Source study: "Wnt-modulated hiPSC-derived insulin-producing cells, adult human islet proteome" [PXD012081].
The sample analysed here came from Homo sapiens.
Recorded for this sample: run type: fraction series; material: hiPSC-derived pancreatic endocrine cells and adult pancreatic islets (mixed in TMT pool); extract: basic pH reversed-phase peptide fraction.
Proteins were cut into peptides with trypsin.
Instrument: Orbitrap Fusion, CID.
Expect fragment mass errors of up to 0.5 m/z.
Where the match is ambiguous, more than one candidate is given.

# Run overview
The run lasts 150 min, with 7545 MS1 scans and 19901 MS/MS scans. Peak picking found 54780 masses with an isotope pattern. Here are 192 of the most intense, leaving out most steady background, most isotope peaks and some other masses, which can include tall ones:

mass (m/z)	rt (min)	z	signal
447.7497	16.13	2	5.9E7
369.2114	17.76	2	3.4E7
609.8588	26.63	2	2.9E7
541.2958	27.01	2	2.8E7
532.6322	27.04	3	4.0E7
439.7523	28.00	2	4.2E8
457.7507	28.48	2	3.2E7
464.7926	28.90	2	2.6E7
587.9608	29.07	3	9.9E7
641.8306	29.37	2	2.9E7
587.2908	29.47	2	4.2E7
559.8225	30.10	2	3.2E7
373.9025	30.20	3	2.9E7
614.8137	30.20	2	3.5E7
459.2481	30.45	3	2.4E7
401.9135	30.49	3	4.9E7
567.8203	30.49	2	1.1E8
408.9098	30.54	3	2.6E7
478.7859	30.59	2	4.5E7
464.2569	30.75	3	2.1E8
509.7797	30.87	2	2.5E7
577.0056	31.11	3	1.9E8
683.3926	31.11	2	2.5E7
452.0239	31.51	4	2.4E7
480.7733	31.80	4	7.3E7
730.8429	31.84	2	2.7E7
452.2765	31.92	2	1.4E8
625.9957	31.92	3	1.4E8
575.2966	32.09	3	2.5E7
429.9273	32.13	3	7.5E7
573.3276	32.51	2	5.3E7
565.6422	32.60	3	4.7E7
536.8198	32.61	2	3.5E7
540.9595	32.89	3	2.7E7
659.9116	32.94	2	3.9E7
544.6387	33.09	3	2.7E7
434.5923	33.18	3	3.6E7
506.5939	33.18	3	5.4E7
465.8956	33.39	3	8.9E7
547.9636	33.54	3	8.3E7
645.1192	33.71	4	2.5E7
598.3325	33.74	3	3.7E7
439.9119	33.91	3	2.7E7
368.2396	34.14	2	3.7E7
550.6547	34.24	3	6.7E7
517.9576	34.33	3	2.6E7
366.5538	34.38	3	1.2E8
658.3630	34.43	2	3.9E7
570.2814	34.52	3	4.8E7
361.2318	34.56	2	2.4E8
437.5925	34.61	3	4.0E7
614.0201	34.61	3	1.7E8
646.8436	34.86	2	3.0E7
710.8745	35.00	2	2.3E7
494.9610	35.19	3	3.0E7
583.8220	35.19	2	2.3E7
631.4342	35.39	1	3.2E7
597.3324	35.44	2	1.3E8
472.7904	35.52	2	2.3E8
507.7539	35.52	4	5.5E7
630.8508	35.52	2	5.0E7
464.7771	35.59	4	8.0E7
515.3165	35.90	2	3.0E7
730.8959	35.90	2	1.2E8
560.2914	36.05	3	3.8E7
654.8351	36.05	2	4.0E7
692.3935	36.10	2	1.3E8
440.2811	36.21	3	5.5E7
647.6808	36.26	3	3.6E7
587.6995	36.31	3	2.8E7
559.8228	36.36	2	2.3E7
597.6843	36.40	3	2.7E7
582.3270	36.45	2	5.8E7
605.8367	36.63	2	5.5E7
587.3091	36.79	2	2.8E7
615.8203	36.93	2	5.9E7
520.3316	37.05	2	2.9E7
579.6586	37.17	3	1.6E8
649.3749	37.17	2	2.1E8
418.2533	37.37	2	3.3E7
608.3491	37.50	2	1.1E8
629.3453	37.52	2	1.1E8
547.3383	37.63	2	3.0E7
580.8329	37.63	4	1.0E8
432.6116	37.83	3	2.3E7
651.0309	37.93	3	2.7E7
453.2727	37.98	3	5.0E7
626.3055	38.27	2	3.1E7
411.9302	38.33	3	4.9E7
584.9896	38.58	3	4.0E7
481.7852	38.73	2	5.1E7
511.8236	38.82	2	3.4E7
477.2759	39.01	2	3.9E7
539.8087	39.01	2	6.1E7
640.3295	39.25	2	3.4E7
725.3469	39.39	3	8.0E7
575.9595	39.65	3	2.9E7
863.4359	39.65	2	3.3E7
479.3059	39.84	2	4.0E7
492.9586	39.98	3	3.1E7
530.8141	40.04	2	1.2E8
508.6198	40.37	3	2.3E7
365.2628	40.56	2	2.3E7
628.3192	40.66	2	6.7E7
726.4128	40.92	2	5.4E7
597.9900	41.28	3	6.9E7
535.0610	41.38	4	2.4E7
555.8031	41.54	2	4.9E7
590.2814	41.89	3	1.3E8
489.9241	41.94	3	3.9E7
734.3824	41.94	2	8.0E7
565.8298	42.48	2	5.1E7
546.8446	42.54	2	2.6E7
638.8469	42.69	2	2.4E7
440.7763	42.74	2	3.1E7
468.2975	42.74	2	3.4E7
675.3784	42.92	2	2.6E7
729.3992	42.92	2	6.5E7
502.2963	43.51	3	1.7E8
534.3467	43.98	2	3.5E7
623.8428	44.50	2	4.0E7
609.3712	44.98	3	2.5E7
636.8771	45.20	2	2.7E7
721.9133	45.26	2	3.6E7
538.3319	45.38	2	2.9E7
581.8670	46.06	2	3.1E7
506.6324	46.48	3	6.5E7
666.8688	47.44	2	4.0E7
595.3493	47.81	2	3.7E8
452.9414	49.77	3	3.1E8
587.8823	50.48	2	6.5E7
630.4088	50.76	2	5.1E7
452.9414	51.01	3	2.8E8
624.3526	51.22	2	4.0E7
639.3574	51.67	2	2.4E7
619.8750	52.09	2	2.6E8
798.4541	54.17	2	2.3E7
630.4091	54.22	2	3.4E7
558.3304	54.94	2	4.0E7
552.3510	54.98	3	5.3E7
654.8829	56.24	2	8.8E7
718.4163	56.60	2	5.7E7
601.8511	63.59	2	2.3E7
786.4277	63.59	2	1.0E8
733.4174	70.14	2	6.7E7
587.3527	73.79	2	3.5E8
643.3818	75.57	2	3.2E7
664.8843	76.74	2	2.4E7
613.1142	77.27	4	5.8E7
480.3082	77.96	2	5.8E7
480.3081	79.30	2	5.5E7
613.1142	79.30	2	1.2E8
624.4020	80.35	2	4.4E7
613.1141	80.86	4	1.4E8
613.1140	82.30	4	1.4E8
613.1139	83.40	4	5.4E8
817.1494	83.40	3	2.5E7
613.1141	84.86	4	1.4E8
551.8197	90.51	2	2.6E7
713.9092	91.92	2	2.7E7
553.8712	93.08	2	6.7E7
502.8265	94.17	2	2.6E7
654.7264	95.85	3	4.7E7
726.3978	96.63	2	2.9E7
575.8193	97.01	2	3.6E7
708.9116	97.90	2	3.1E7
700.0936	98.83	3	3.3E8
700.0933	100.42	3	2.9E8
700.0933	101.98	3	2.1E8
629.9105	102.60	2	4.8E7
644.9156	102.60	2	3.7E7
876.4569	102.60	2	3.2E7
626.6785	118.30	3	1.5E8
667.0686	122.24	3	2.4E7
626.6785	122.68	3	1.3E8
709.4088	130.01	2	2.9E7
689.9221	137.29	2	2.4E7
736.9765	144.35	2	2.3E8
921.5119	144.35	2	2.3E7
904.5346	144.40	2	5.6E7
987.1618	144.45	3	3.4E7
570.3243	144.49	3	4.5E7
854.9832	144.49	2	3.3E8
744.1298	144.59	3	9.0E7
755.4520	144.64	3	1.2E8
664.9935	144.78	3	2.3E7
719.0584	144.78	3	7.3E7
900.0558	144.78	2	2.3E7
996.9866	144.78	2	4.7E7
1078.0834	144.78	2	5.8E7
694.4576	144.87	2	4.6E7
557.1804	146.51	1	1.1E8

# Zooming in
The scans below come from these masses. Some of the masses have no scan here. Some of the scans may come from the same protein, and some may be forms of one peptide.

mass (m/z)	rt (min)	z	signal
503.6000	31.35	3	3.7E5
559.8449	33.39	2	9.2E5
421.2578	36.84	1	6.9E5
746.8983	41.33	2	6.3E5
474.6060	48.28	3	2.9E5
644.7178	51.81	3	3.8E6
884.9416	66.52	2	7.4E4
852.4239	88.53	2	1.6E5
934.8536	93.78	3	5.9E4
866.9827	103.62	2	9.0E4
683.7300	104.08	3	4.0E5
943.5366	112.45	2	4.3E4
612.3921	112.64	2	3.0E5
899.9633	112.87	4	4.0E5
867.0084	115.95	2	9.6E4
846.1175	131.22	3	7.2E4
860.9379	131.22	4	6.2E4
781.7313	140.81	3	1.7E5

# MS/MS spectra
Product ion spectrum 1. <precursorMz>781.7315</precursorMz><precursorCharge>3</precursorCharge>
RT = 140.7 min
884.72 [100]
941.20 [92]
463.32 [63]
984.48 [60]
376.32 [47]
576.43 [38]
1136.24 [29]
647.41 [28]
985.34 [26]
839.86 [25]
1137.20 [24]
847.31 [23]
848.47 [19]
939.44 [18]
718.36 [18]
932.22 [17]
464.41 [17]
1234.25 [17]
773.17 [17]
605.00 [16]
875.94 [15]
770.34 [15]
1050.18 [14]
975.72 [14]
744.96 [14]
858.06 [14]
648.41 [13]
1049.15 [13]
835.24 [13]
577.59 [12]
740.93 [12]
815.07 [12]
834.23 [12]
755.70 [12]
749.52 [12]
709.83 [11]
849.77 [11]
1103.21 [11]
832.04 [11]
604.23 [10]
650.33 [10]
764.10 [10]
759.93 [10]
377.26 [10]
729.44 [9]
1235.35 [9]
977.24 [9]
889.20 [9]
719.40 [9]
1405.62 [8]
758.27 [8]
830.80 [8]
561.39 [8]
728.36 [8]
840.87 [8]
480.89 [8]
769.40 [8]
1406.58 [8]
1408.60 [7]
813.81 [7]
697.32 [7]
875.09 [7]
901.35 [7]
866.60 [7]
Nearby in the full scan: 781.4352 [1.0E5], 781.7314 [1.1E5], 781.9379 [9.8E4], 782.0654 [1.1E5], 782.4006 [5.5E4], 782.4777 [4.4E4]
Proposed peptide: [TMT6plex]-LDFIESDSPC[Carbamidomethyl]SSEALSK[TMT6plex] - secure, 99%
Peak identities:
376.32  y1
377.26  y1+i
463.32  y2
464.41  y2+i
576.43  y3
577.59  y3+i
604.23  y9^2
647.41  y4
648.41  y4+i
697.32  b10^2
718.36  b4
719.40  b4+i
740.93  b11^2
813.81  y13^2
839.86  b13-18^2
847.31  b5
884.72  b14^2
941.20  b15^2
984.48  b16^2

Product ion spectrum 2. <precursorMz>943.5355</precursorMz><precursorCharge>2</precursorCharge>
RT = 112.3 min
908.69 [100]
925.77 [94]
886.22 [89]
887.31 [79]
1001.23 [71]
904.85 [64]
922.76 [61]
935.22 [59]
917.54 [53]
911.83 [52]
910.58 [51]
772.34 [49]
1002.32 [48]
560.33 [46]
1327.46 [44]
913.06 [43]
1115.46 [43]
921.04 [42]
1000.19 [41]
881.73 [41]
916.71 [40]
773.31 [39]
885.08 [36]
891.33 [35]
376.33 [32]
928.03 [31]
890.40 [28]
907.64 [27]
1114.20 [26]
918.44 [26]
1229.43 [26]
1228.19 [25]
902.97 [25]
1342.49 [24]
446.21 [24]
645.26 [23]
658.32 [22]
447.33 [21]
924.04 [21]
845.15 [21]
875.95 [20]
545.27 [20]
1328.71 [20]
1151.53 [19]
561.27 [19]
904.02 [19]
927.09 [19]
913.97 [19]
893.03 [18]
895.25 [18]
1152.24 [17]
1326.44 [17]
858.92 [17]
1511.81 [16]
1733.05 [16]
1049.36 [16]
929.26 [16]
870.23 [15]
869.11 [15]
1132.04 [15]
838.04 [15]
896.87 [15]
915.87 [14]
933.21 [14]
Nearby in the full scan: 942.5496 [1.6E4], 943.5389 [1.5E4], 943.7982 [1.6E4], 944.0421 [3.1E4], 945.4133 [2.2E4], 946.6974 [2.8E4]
Proposed peptide: [TMT6plex]-SEVLNIDNPDLAK[TMT6plex] - secure, 99%
Peak identities:
376.33  y1
446.21  b2
545.27  b3
560.33  y3
561.27  y3+i
658.32  b4
772.34  y5 or b5
886.22  y6
935.22  p-17^2
1000.19  b7
1001.23  y7
1002.32  y7+i
1114.20  b8 or y8
1326.44  b10

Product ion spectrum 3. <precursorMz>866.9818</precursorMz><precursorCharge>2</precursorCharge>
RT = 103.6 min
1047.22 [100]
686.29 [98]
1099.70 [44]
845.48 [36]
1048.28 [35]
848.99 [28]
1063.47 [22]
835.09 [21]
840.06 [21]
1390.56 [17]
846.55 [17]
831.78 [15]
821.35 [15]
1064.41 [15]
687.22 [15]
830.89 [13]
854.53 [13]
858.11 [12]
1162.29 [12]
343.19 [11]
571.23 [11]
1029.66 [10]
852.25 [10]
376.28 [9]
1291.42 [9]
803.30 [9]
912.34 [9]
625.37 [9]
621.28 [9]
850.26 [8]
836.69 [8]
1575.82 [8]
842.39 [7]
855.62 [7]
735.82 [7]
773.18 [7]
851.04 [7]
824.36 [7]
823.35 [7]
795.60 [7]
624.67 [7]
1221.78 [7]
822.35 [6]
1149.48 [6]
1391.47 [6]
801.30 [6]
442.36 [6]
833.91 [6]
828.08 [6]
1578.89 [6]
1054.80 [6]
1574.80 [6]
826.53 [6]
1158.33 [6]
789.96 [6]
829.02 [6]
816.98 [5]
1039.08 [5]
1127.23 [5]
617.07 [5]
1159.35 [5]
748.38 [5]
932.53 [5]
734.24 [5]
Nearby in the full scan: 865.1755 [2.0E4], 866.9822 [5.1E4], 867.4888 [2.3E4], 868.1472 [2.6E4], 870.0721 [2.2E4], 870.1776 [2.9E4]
Proposed peptide: [TMT6plex]-IVEDPESLNMK[TMT6plex] - secure, 99%
Peak identities:
343.19  b1
376.28  y1
442.36  b2
571.23  b3
621.28  y3
686.29  b4
687.22  b4+i
734.24  y4
803.30  y5-18
821.35  y5
822.35  y5+i
858.11  p-18^2
912.34  b6
932.53  y6-18
1047.22  y7
1048.28  y7+i
1162.29  y8
1291.42  y9
1390.56  y10
1391.47  y10+i

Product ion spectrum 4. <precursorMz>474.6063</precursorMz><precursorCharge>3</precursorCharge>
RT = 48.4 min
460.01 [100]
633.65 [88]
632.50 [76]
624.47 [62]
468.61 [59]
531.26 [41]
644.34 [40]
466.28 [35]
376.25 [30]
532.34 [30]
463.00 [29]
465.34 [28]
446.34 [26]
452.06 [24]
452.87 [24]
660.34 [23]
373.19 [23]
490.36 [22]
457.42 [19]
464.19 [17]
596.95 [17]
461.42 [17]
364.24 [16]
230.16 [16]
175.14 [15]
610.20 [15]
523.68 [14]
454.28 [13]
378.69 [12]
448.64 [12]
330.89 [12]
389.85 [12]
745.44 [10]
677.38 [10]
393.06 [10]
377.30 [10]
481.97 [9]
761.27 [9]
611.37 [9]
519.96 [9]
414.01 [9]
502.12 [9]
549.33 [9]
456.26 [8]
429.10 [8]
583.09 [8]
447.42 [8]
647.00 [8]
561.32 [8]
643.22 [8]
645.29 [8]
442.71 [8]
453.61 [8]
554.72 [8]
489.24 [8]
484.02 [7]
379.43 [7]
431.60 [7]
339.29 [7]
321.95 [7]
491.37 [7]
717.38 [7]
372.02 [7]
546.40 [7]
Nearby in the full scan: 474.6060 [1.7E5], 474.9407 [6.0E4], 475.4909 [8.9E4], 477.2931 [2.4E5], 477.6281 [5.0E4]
Proposed peptide: [TMT6plex]-TEALTQAFRR - secure, 99%
Peak identities:
175.14  y1
339.29  y5^2
373.19  b5^2
389.85  y6^2
446.34  y7^2
468.61  p-18^3
481.97  y8^2
531.26  b3
549.33  y4
624.47  b9^2
644.34  b4
645.29  b4+i
677.38  y5
745.44  b5

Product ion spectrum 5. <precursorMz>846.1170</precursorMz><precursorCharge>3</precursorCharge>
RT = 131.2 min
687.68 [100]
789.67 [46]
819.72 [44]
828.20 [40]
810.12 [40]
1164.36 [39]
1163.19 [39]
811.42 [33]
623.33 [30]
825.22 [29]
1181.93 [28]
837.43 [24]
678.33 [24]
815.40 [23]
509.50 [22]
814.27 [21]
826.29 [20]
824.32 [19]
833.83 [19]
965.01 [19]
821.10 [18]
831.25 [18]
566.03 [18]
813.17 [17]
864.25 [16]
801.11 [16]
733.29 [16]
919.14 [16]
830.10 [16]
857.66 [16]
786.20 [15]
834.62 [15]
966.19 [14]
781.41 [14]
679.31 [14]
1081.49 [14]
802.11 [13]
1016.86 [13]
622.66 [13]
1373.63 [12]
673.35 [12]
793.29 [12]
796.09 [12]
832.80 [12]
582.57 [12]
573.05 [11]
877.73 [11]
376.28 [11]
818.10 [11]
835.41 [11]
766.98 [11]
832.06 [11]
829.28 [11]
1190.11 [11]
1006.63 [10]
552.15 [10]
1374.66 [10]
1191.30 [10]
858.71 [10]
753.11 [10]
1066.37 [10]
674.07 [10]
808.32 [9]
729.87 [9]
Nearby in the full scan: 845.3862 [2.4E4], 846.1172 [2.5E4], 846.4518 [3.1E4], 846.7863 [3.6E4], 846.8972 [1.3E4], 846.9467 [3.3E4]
Proposed peptide: [TMT6plex]-RILYQNLNEPTTWSLTSDR - secure, 99%
Peak identities:
573.05  y5-18 or y10-18^2
582.57  y10^2
623.33  b8^2
678.33  b9-18^2 or y6
687.68  b9^2
786.20  b11^2
828.20  b12-18^2 or b12-17^2
864.25  y7
1066.37  y9
1163.19  y10
1181.93  b18^2
1373.63  b9
1374.66  b9+i

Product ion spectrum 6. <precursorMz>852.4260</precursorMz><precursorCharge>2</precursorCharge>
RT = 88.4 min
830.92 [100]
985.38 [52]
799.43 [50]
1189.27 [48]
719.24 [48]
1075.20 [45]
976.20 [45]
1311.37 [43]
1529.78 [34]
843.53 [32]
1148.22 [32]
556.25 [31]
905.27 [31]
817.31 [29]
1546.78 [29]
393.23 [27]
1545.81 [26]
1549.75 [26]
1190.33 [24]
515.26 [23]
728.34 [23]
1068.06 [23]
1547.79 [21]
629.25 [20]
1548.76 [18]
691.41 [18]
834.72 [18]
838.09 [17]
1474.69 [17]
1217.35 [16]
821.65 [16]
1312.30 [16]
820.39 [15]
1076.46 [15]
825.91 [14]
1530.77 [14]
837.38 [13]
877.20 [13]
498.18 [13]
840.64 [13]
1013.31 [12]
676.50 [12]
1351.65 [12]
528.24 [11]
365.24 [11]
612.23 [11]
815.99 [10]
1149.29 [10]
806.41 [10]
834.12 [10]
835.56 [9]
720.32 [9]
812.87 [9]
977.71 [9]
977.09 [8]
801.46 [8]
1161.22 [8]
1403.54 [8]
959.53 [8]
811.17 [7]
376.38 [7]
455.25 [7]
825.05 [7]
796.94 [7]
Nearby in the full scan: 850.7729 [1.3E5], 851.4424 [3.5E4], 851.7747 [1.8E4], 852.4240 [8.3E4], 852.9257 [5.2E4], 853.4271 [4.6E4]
Proposed peptide: [TMT6plex]-YYYWAVNPQDR - secure, 99%
Peak identities:
365.24  a1
393.23  b1
498.18  y4-17
515.26  y4
528.24  a2
556.25  b2
612.23  y5-17
629.25  y5
691.41  a3
719.24  b3
720.32  b3+i
728.34  y6
799.43  y7
843.53  p-18^2
877.20  a4
905.27  b4
976.20  b5
977.09  b5+i
985.38  y8
1075.20  b6
1148.22  y9
1149.29  y9+i
1189.27  b7
1190.33  b7+i
1311.37  y10
1312.30  y10+i
1529.78  b10
1530.77  b10+i

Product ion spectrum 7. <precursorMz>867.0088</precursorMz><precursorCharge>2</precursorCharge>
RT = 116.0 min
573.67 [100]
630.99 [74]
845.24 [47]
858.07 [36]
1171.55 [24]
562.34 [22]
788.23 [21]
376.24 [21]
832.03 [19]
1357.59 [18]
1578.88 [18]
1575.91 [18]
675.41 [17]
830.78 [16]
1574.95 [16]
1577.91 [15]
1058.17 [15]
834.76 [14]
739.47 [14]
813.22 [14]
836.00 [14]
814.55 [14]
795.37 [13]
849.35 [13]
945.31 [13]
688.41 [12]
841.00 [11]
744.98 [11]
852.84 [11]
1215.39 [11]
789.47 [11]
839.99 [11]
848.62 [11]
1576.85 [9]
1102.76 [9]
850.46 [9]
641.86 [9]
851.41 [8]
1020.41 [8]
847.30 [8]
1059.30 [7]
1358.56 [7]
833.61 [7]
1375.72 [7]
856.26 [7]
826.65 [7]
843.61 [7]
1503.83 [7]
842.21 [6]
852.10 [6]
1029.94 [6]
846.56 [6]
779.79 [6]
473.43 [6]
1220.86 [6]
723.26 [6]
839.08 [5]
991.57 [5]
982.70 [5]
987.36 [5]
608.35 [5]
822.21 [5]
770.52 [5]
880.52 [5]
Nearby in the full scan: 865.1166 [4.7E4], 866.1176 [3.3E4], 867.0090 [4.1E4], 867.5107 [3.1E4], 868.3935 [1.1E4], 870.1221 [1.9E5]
Proposed peptide: [Acetyl]-TTLDDK[TMT6plex]LLGEK[TMT6plex] - secure, 99%
Peak identities:
376.24  y1
562.34  y3
573.67  y6^2
630.99  y7^2
675.41  y4
688.41  y8^2
744.98  y9^2
770.52  y5-18
788.23  y5
795.37  y10^2
858.07  p-18^2
945.31  b6
1171.55  b8
1357.59  b10
1358.56  b10+i
1375.72  y8

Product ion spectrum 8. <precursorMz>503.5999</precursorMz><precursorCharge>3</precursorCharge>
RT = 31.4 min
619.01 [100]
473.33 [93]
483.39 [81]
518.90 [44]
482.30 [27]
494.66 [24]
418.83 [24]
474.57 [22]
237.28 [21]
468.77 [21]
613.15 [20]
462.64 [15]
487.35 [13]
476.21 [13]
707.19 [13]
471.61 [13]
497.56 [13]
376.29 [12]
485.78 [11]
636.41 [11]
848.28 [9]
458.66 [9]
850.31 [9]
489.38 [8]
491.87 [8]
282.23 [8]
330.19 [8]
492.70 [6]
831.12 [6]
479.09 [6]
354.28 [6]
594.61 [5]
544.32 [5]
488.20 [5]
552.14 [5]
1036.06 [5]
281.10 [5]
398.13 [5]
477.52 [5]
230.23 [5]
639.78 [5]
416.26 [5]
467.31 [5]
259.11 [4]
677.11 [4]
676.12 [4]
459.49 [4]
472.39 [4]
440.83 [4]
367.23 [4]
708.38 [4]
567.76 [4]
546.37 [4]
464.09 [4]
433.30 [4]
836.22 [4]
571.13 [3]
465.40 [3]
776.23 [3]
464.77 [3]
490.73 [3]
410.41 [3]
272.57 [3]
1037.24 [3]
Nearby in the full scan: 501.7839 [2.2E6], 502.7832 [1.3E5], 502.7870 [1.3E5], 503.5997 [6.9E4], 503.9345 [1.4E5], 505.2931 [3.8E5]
Proposed peptide: [TMT6plex]-M[Oxidation]MQAEEAPK[TMT6plex] - favoured, 75%; or [TMT6plex]-MM[Oxidation]QAEEAPK[TMT6plex] - outside chance, 25%
The peaks do not settle the modification site.
Peak identities for the leading candidate:
237.28  y2^2
354.28  b4^2
376.29  y1
418.83  b5^2
473.33  y2
483.39  b6^2
497.56  p-18^3
518.90  b7^2
544.32  y3
636.41  b3
707.19  b4
708.38  b4+i

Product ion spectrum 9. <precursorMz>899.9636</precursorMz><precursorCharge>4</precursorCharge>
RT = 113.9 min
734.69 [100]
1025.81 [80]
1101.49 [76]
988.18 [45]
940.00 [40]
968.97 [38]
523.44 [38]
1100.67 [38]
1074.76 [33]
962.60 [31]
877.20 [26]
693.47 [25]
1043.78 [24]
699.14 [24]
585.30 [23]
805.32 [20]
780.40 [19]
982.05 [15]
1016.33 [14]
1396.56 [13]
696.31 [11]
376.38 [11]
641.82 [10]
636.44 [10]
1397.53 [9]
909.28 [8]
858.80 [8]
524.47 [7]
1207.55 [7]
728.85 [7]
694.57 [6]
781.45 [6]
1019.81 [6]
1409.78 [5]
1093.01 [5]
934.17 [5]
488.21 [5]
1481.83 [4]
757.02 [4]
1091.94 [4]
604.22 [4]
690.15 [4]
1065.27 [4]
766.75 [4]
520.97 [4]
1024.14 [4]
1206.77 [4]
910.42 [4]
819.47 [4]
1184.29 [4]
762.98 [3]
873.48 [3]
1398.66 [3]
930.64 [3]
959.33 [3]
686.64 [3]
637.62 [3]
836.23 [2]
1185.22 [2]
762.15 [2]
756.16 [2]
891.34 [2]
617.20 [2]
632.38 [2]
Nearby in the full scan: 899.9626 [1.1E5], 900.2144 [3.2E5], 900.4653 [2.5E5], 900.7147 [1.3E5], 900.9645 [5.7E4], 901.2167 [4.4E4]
Proposed peptide: [TMT6plex]-RAK[TMT6plex]PEGALQNNDGLYDPDC[Carbamidomethyl]DESGLFK[TMT6plex] - secure, 99%
Peak identities:
376.38  y1
520.97  b5^2
523.44  y2
524.47  y2+i
636.44  y3
637.62  y3+i
641.82  b14^3 or b8^2
693.47  y4
694.57  y4+i
696.31  b15^3
699.14  y10^2
734.69  b16^3
780.40  y5
781.45  y5+i
805.32  b18^3
819.47  b11^2
877.20  b12^2
909.28  y6
910.42  y6+i
940.00  b21^3
968.97  b22^3
988.18  b23^3
1025.81  b24^3
1043.78  b15^2
1074.76  b25^3
1101.49  b16^2
1396.56  y10
1397.53  y10+i
1409.78  b9

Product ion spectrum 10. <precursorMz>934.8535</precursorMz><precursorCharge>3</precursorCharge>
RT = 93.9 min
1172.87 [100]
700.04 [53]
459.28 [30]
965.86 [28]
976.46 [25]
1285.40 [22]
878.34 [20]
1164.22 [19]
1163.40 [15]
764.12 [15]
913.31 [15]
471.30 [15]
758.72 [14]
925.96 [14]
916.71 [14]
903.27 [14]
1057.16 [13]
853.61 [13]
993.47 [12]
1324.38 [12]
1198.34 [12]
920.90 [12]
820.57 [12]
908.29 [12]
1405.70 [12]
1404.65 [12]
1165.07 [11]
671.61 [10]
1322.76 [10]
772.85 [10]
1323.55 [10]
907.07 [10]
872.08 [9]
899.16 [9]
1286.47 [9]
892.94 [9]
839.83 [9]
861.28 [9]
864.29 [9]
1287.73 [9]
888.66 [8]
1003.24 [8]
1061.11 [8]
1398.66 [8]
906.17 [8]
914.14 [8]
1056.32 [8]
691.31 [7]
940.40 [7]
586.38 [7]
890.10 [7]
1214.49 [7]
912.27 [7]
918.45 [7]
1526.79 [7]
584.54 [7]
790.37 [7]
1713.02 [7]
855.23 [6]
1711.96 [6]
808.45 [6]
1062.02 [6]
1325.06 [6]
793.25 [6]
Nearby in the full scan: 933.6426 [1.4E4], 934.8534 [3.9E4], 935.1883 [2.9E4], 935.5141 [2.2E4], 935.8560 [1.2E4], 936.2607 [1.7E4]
Proposed peptide: [TMT6plex]-GGDPLEK[TMT6plex]QDQISGLSQSEVK[TMT6plex] - secure, 99%
Peak identities:
459.28  b3
586.38  y3-18
691.31  y4
700.04  b9^2
764.12  b10^2
820.57  b11^2 or y18^3
839.83  y19^3
864.29  b12^2
892.94  b13^2
1003.24  y14^2
1172.87  y17^2
1214.49  b19^2
1398.66  b9
1404.65  y11
1405.70  y11+i
1526.79  b10

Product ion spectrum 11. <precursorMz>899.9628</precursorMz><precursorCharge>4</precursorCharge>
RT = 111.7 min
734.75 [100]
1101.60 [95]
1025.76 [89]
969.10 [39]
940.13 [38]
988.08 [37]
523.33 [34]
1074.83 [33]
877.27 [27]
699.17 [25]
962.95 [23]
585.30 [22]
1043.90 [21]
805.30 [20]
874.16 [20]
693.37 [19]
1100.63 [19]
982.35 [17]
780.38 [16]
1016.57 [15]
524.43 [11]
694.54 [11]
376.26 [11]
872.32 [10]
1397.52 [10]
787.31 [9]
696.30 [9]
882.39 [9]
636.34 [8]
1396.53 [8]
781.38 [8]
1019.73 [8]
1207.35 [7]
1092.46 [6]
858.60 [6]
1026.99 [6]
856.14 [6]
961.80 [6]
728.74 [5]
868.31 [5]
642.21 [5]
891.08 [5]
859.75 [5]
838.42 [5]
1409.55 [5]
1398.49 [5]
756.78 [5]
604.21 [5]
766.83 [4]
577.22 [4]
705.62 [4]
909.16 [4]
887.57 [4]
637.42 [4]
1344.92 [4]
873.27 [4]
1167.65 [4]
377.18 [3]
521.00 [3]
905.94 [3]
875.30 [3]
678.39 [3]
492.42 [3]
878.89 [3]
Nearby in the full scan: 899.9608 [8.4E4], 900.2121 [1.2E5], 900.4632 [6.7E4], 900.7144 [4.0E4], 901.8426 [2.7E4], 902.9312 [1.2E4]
Same precursor as scan 9, but 2 min earlier. The peaks in common include scan 9's b25^3, y1, y2, y3, y4, y5, y10 and y10^2.
Proposed peptide: [TMT6plex]-RAK[TMT6plex]PEGALQNNDGLYDPDC[Carbamidomethyl]DESGLFK[TMT6plex] - secure, 99%
Peak identities:
376.26  y1
377.18  y1+i
521.00  b5^2
523.33  y2
524.43  y2+i
636.34  y3
637.42  y3+i
693.37  y4
694.54  y4+i
699.17  y10^2
705.62  b9^2
734.75  b16^3
780.38  y5
781.38  y5+i
805.30  b18^3
877.27  b12^2
940.13  b21^3
969.10  b22^3
988.08  b23^3
1025.76  b24^3
1043.90  b15^2
1074.83  b25^3
1207.35  b18^2
1344.92  b20^2
1396.53  y10

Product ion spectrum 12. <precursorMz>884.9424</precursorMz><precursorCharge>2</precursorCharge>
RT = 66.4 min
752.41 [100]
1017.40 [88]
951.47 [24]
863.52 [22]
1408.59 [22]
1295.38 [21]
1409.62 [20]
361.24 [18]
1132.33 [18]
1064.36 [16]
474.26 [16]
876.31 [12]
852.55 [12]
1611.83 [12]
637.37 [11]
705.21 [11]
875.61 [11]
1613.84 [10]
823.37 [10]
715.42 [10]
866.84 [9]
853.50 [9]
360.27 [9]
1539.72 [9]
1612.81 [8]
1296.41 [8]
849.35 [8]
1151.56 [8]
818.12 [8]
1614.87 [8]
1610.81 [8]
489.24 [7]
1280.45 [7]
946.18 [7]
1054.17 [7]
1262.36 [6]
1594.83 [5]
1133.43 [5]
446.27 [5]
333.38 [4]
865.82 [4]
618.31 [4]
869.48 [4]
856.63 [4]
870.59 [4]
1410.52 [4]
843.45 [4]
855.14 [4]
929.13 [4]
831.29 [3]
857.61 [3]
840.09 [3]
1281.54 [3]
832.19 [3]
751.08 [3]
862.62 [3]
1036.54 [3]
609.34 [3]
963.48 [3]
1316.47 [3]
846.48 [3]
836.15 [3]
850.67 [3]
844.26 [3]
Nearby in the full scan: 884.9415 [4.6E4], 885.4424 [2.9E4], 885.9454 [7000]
Proposed peptide: [TMT6plex]-MLYDAQLSEEQGR - secure, 99%
Peak identities:
360.27  y3
361.24  b1
446.27  a2
474.26  b2
489.24  y4
609.34  a3
618.31  y5
637.37  b3
705.21  y6
752.41  b4
823.37  b5
951.47  b6
1017.40  y9
1036.54  a7
1064.36  b7
1132.33  y10
1151.56  b8
1280.45  b9
1281.54  b9+i
1295.38  y11
1296.41  y11+i
1408.59  y12
1594.83  b12

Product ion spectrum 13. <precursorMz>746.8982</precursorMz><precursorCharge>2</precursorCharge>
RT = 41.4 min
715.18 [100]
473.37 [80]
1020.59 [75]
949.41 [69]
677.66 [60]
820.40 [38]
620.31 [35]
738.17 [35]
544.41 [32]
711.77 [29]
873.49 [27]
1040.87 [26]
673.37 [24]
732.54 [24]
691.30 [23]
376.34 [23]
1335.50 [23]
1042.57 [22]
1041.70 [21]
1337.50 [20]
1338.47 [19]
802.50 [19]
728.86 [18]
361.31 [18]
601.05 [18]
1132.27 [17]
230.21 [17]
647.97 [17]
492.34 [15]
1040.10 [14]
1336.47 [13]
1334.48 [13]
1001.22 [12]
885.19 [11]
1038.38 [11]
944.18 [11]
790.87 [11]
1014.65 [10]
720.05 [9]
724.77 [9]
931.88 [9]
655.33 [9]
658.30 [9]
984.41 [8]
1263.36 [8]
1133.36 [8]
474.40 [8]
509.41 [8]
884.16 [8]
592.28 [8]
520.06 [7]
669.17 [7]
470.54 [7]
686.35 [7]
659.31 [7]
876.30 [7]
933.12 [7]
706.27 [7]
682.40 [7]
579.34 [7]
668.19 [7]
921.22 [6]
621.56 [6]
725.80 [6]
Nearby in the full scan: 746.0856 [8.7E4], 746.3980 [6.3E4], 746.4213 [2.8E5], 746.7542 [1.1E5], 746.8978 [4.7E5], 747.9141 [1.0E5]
Proposed peptide: [TMT6plex]-MMQAEEAPK[TMT6plex] - secure, 99%
Peak identities:
361.31  b1
376.34  y1
473.37  y2
492.34  b2
544.41  y3
592.28  a3
620.31  b3
655.33  y4-18
673.37  y4 or b4-18
691.30  b4
738.17  p-18^2
802.50  y5
820.40  b5
873.49  y6
949.41  b6
1020.59  b7

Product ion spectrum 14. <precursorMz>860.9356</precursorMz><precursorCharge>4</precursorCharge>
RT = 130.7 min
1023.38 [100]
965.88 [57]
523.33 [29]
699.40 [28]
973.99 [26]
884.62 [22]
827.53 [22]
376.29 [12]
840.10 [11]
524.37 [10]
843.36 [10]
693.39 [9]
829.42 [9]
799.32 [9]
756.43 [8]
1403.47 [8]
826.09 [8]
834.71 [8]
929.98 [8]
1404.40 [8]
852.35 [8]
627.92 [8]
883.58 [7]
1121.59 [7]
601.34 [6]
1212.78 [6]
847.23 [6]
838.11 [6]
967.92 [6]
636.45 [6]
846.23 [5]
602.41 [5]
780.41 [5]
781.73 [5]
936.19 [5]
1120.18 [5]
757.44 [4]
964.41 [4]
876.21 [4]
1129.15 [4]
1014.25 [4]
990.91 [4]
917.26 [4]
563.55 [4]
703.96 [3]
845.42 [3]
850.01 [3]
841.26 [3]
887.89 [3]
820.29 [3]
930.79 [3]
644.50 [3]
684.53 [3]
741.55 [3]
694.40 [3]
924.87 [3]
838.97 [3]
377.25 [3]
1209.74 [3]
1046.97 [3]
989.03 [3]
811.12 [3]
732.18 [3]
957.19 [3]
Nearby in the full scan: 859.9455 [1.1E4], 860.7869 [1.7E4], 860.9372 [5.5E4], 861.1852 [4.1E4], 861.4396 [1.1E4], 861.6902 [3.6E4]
Against scan 11, this peptide measures about 156.11 Da lighter. The peaks in common include that scan's y1, y2, y3, y4 and y5. Moved by the same mass, divided by the ion's charge: that scan's b12^2 to 799.32 (b11^2 here), b15^2 to 965.88 (b14^2 here), b18^2 to 1129.15 (b17^2 here).
Proposed peptide: [TMT6plex]-AK[TMT6plex]PEGALQNNDGLYDPDC[Carbamidomethyl]DESGLFK[TMT6plex] - secure, 99%
Peak identities:
376.29  y1
377.25  y1+i
523.33  y2
524.37  y2+i
563.55  b7^2
636.45  y3
684.53  b9^2
693.39  y4
694.40  y4+i
741.55  b10^2
756.43  y11^2
780.41  y5
799.32  b11^2
827.53  b12^2
838.11  y12^2
884.62  b4
965.88  b14^2
1023.38  b15^2
1129.15  b17^2
1403.47  b22^2

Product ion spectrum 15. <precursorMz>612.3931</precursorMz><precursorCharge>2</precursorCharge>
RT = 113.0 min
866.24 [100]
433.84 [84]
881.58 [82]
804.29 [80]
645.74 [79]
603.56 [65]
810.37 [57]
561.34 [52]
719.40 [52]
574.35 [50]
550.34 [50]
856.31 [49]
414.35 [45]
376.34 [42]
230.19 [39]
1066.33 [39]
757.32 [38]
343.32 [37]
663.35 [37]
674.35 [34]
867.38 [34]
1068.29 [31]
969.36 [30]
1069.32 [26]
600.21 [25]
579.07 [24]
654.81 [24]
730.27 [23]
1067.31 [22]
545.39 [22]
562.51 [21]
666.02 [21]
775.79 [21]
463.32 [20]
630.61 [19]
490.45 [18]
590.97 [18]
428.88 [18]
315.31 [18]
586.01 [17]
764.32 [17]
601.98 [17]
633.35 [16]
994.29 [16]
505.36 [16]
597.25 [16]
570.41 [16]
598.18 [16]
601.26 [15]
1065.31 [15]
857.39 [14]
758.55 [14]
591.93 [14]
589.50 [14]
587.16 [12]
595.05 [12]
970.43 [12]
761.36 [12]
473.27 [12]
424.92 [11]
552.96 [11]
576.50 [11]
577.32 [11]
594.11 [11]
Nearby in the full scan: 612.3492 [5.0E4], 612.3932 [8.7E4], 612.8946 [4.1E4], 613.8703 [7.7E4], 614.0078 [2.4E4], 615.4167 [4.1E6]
Proposed peptide: [TMT6plex]-LAFLSSK[TMT6plex] - secure, 99%
Peak identities:
315.31  a1
343.32  b1
376.34  y1
414.35  b2
463.32  y2
550.34  y3
561.34  b3
562.51  b3+i
603.56  p-18^2
663.35  y4
674.35  b4
761.36  b5
810.37  y5
881.58  y6

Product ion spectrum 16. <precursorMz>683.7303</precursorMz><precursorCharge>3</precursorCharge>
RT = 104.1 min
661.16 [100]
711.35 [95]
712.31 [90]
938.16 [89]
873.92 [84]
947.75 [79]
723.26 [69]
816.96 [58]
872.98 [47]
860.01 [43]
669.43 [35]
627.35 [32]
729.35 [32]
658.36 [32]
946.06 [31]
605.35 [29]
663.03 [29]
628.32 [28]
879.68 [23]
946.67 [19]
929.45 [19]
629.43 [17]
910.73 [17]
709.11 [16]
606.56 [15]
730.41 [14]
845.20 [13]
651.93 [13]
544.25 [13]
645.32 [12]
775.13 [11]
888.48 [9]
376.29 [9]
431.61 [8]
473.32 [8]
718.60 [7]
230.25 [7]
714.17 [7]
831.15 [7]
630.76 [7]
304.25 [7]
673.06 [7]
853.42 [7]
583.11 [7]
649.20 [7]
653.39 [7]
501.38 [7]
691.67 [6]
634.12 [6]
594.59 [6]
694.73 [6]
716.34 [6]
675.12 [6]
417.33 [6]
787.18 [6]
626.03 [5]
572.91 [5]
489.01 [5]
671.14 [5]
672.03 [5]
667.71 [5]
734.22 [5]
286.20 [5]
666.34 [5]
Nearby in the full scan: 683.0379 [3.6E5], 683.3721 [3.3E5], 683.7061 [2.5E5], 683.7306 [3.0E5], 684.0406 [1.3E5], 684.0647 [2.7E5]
Proposed peptide: [TMT6plex]-TGLIDK[TMT6plex]TQEPFSVR - secure, 99%
Peak identities:
501.38  b3
544.25  b6^2
594.59  b7^2
605.35  y5
651.93  y9-18^2
658.36  b8^2
661.16  y9^2
711.35  b5-18
716.34  y6-18
718.60  y10^2
723.26  b9^2
729.35  b5
730.41  b5+i
775.13  y11^2
845.20  b11^2
860.01  y13^2
879.68  b12-18^2
888.48  b12^2
929.45  b13-18^2 or b13-17^2
938.16  b13^2

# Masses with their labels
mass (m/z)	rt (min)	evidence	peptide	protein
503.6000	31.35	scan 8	[TMT6plex]-M[Oxidation]MQAEEAPK[TMT6plex] (site uncertain)	ATP2C1
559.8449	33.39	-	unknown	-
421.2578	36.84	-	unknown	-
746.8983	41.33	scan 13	[TMT6plex]-MMQAEEAPK[TMT6plex]	ATP2C1
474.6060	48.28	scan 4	[TMT6plex]-TEALTQAFRR	RUVBL2
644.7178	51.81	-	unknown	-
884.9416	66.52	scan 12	[TMT6plex]-MLYDAQLSEEQGR	AKAP9
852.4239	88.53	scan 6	[TMT6plex]-YYYWAVNPQDR	LRBA
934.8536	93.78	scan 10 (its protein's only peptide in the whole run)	[TMT6plex]-GGDPLEK[TMT6plex]QDQISGLSQSEVK[TMT6plex]	SCAF11 (rests on one peptide)
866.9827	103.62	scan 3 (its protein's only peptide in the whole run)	[TMT6plex]-IVEDPESLNMK[TMT6plex]	FASTKD2 (rests on one peptide)
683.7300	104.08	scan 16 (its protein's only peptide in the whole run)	[TMT6plex]-TGLIDK[TMT6plex]TQEPFSVR	RNGTT (rests on one peptide)
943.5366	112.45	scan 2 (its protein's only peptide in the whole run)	[TMT6plex]-SEVLNIDNPDLAK[TMT6plex]	TYW5 (rests on one peptide)
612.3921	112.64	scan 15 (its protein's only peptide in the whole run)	[TMT6plex]-LAFLSSK[TMT6plex]	CASTOR2 (rests on one peptide)
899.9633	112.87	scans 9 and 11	[TMT6plex]-RAK[TMT6plex]PEGALQNNDGLYDPDC[Carbamidomethyl]DESGLFK[TMT6plex]	EPCAM
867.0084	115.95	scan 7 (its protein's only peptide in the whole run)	[Acetyl]-TTLDDK[TMT6plex]LLGEK[TMT6plex]	PDCL (rests on one peptide)
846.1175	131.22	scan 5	[TMT6plex]-RILYQNLNEPTTWSLTSDR	AKAP9
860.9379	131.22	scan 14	[TMT6plex]-AK[TMT6plex]PEGALQNNDGLYDPDC[Carbamidomethyl]DESGLFK[TMT6plex]	EPCAM
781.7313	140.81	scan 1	[TMT6plex]-LDFIESDSPC[Carbamidomethyl]SSEALSK[TMT6plex]	EIF4G3

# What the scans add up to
- Scans 5 and 12: 2 peptides of A-kinase anchor protein 9 (AKAP9, Q99996). These scans cover residues 3282-3294 and 3458-3476 of its 3907 residues.
- Scans 9, 11 and 14: 2 peptides of Epithelial cell adhesion molecule (EPCAM, P16422). These scans cover residues 81-106 of its 314 residues.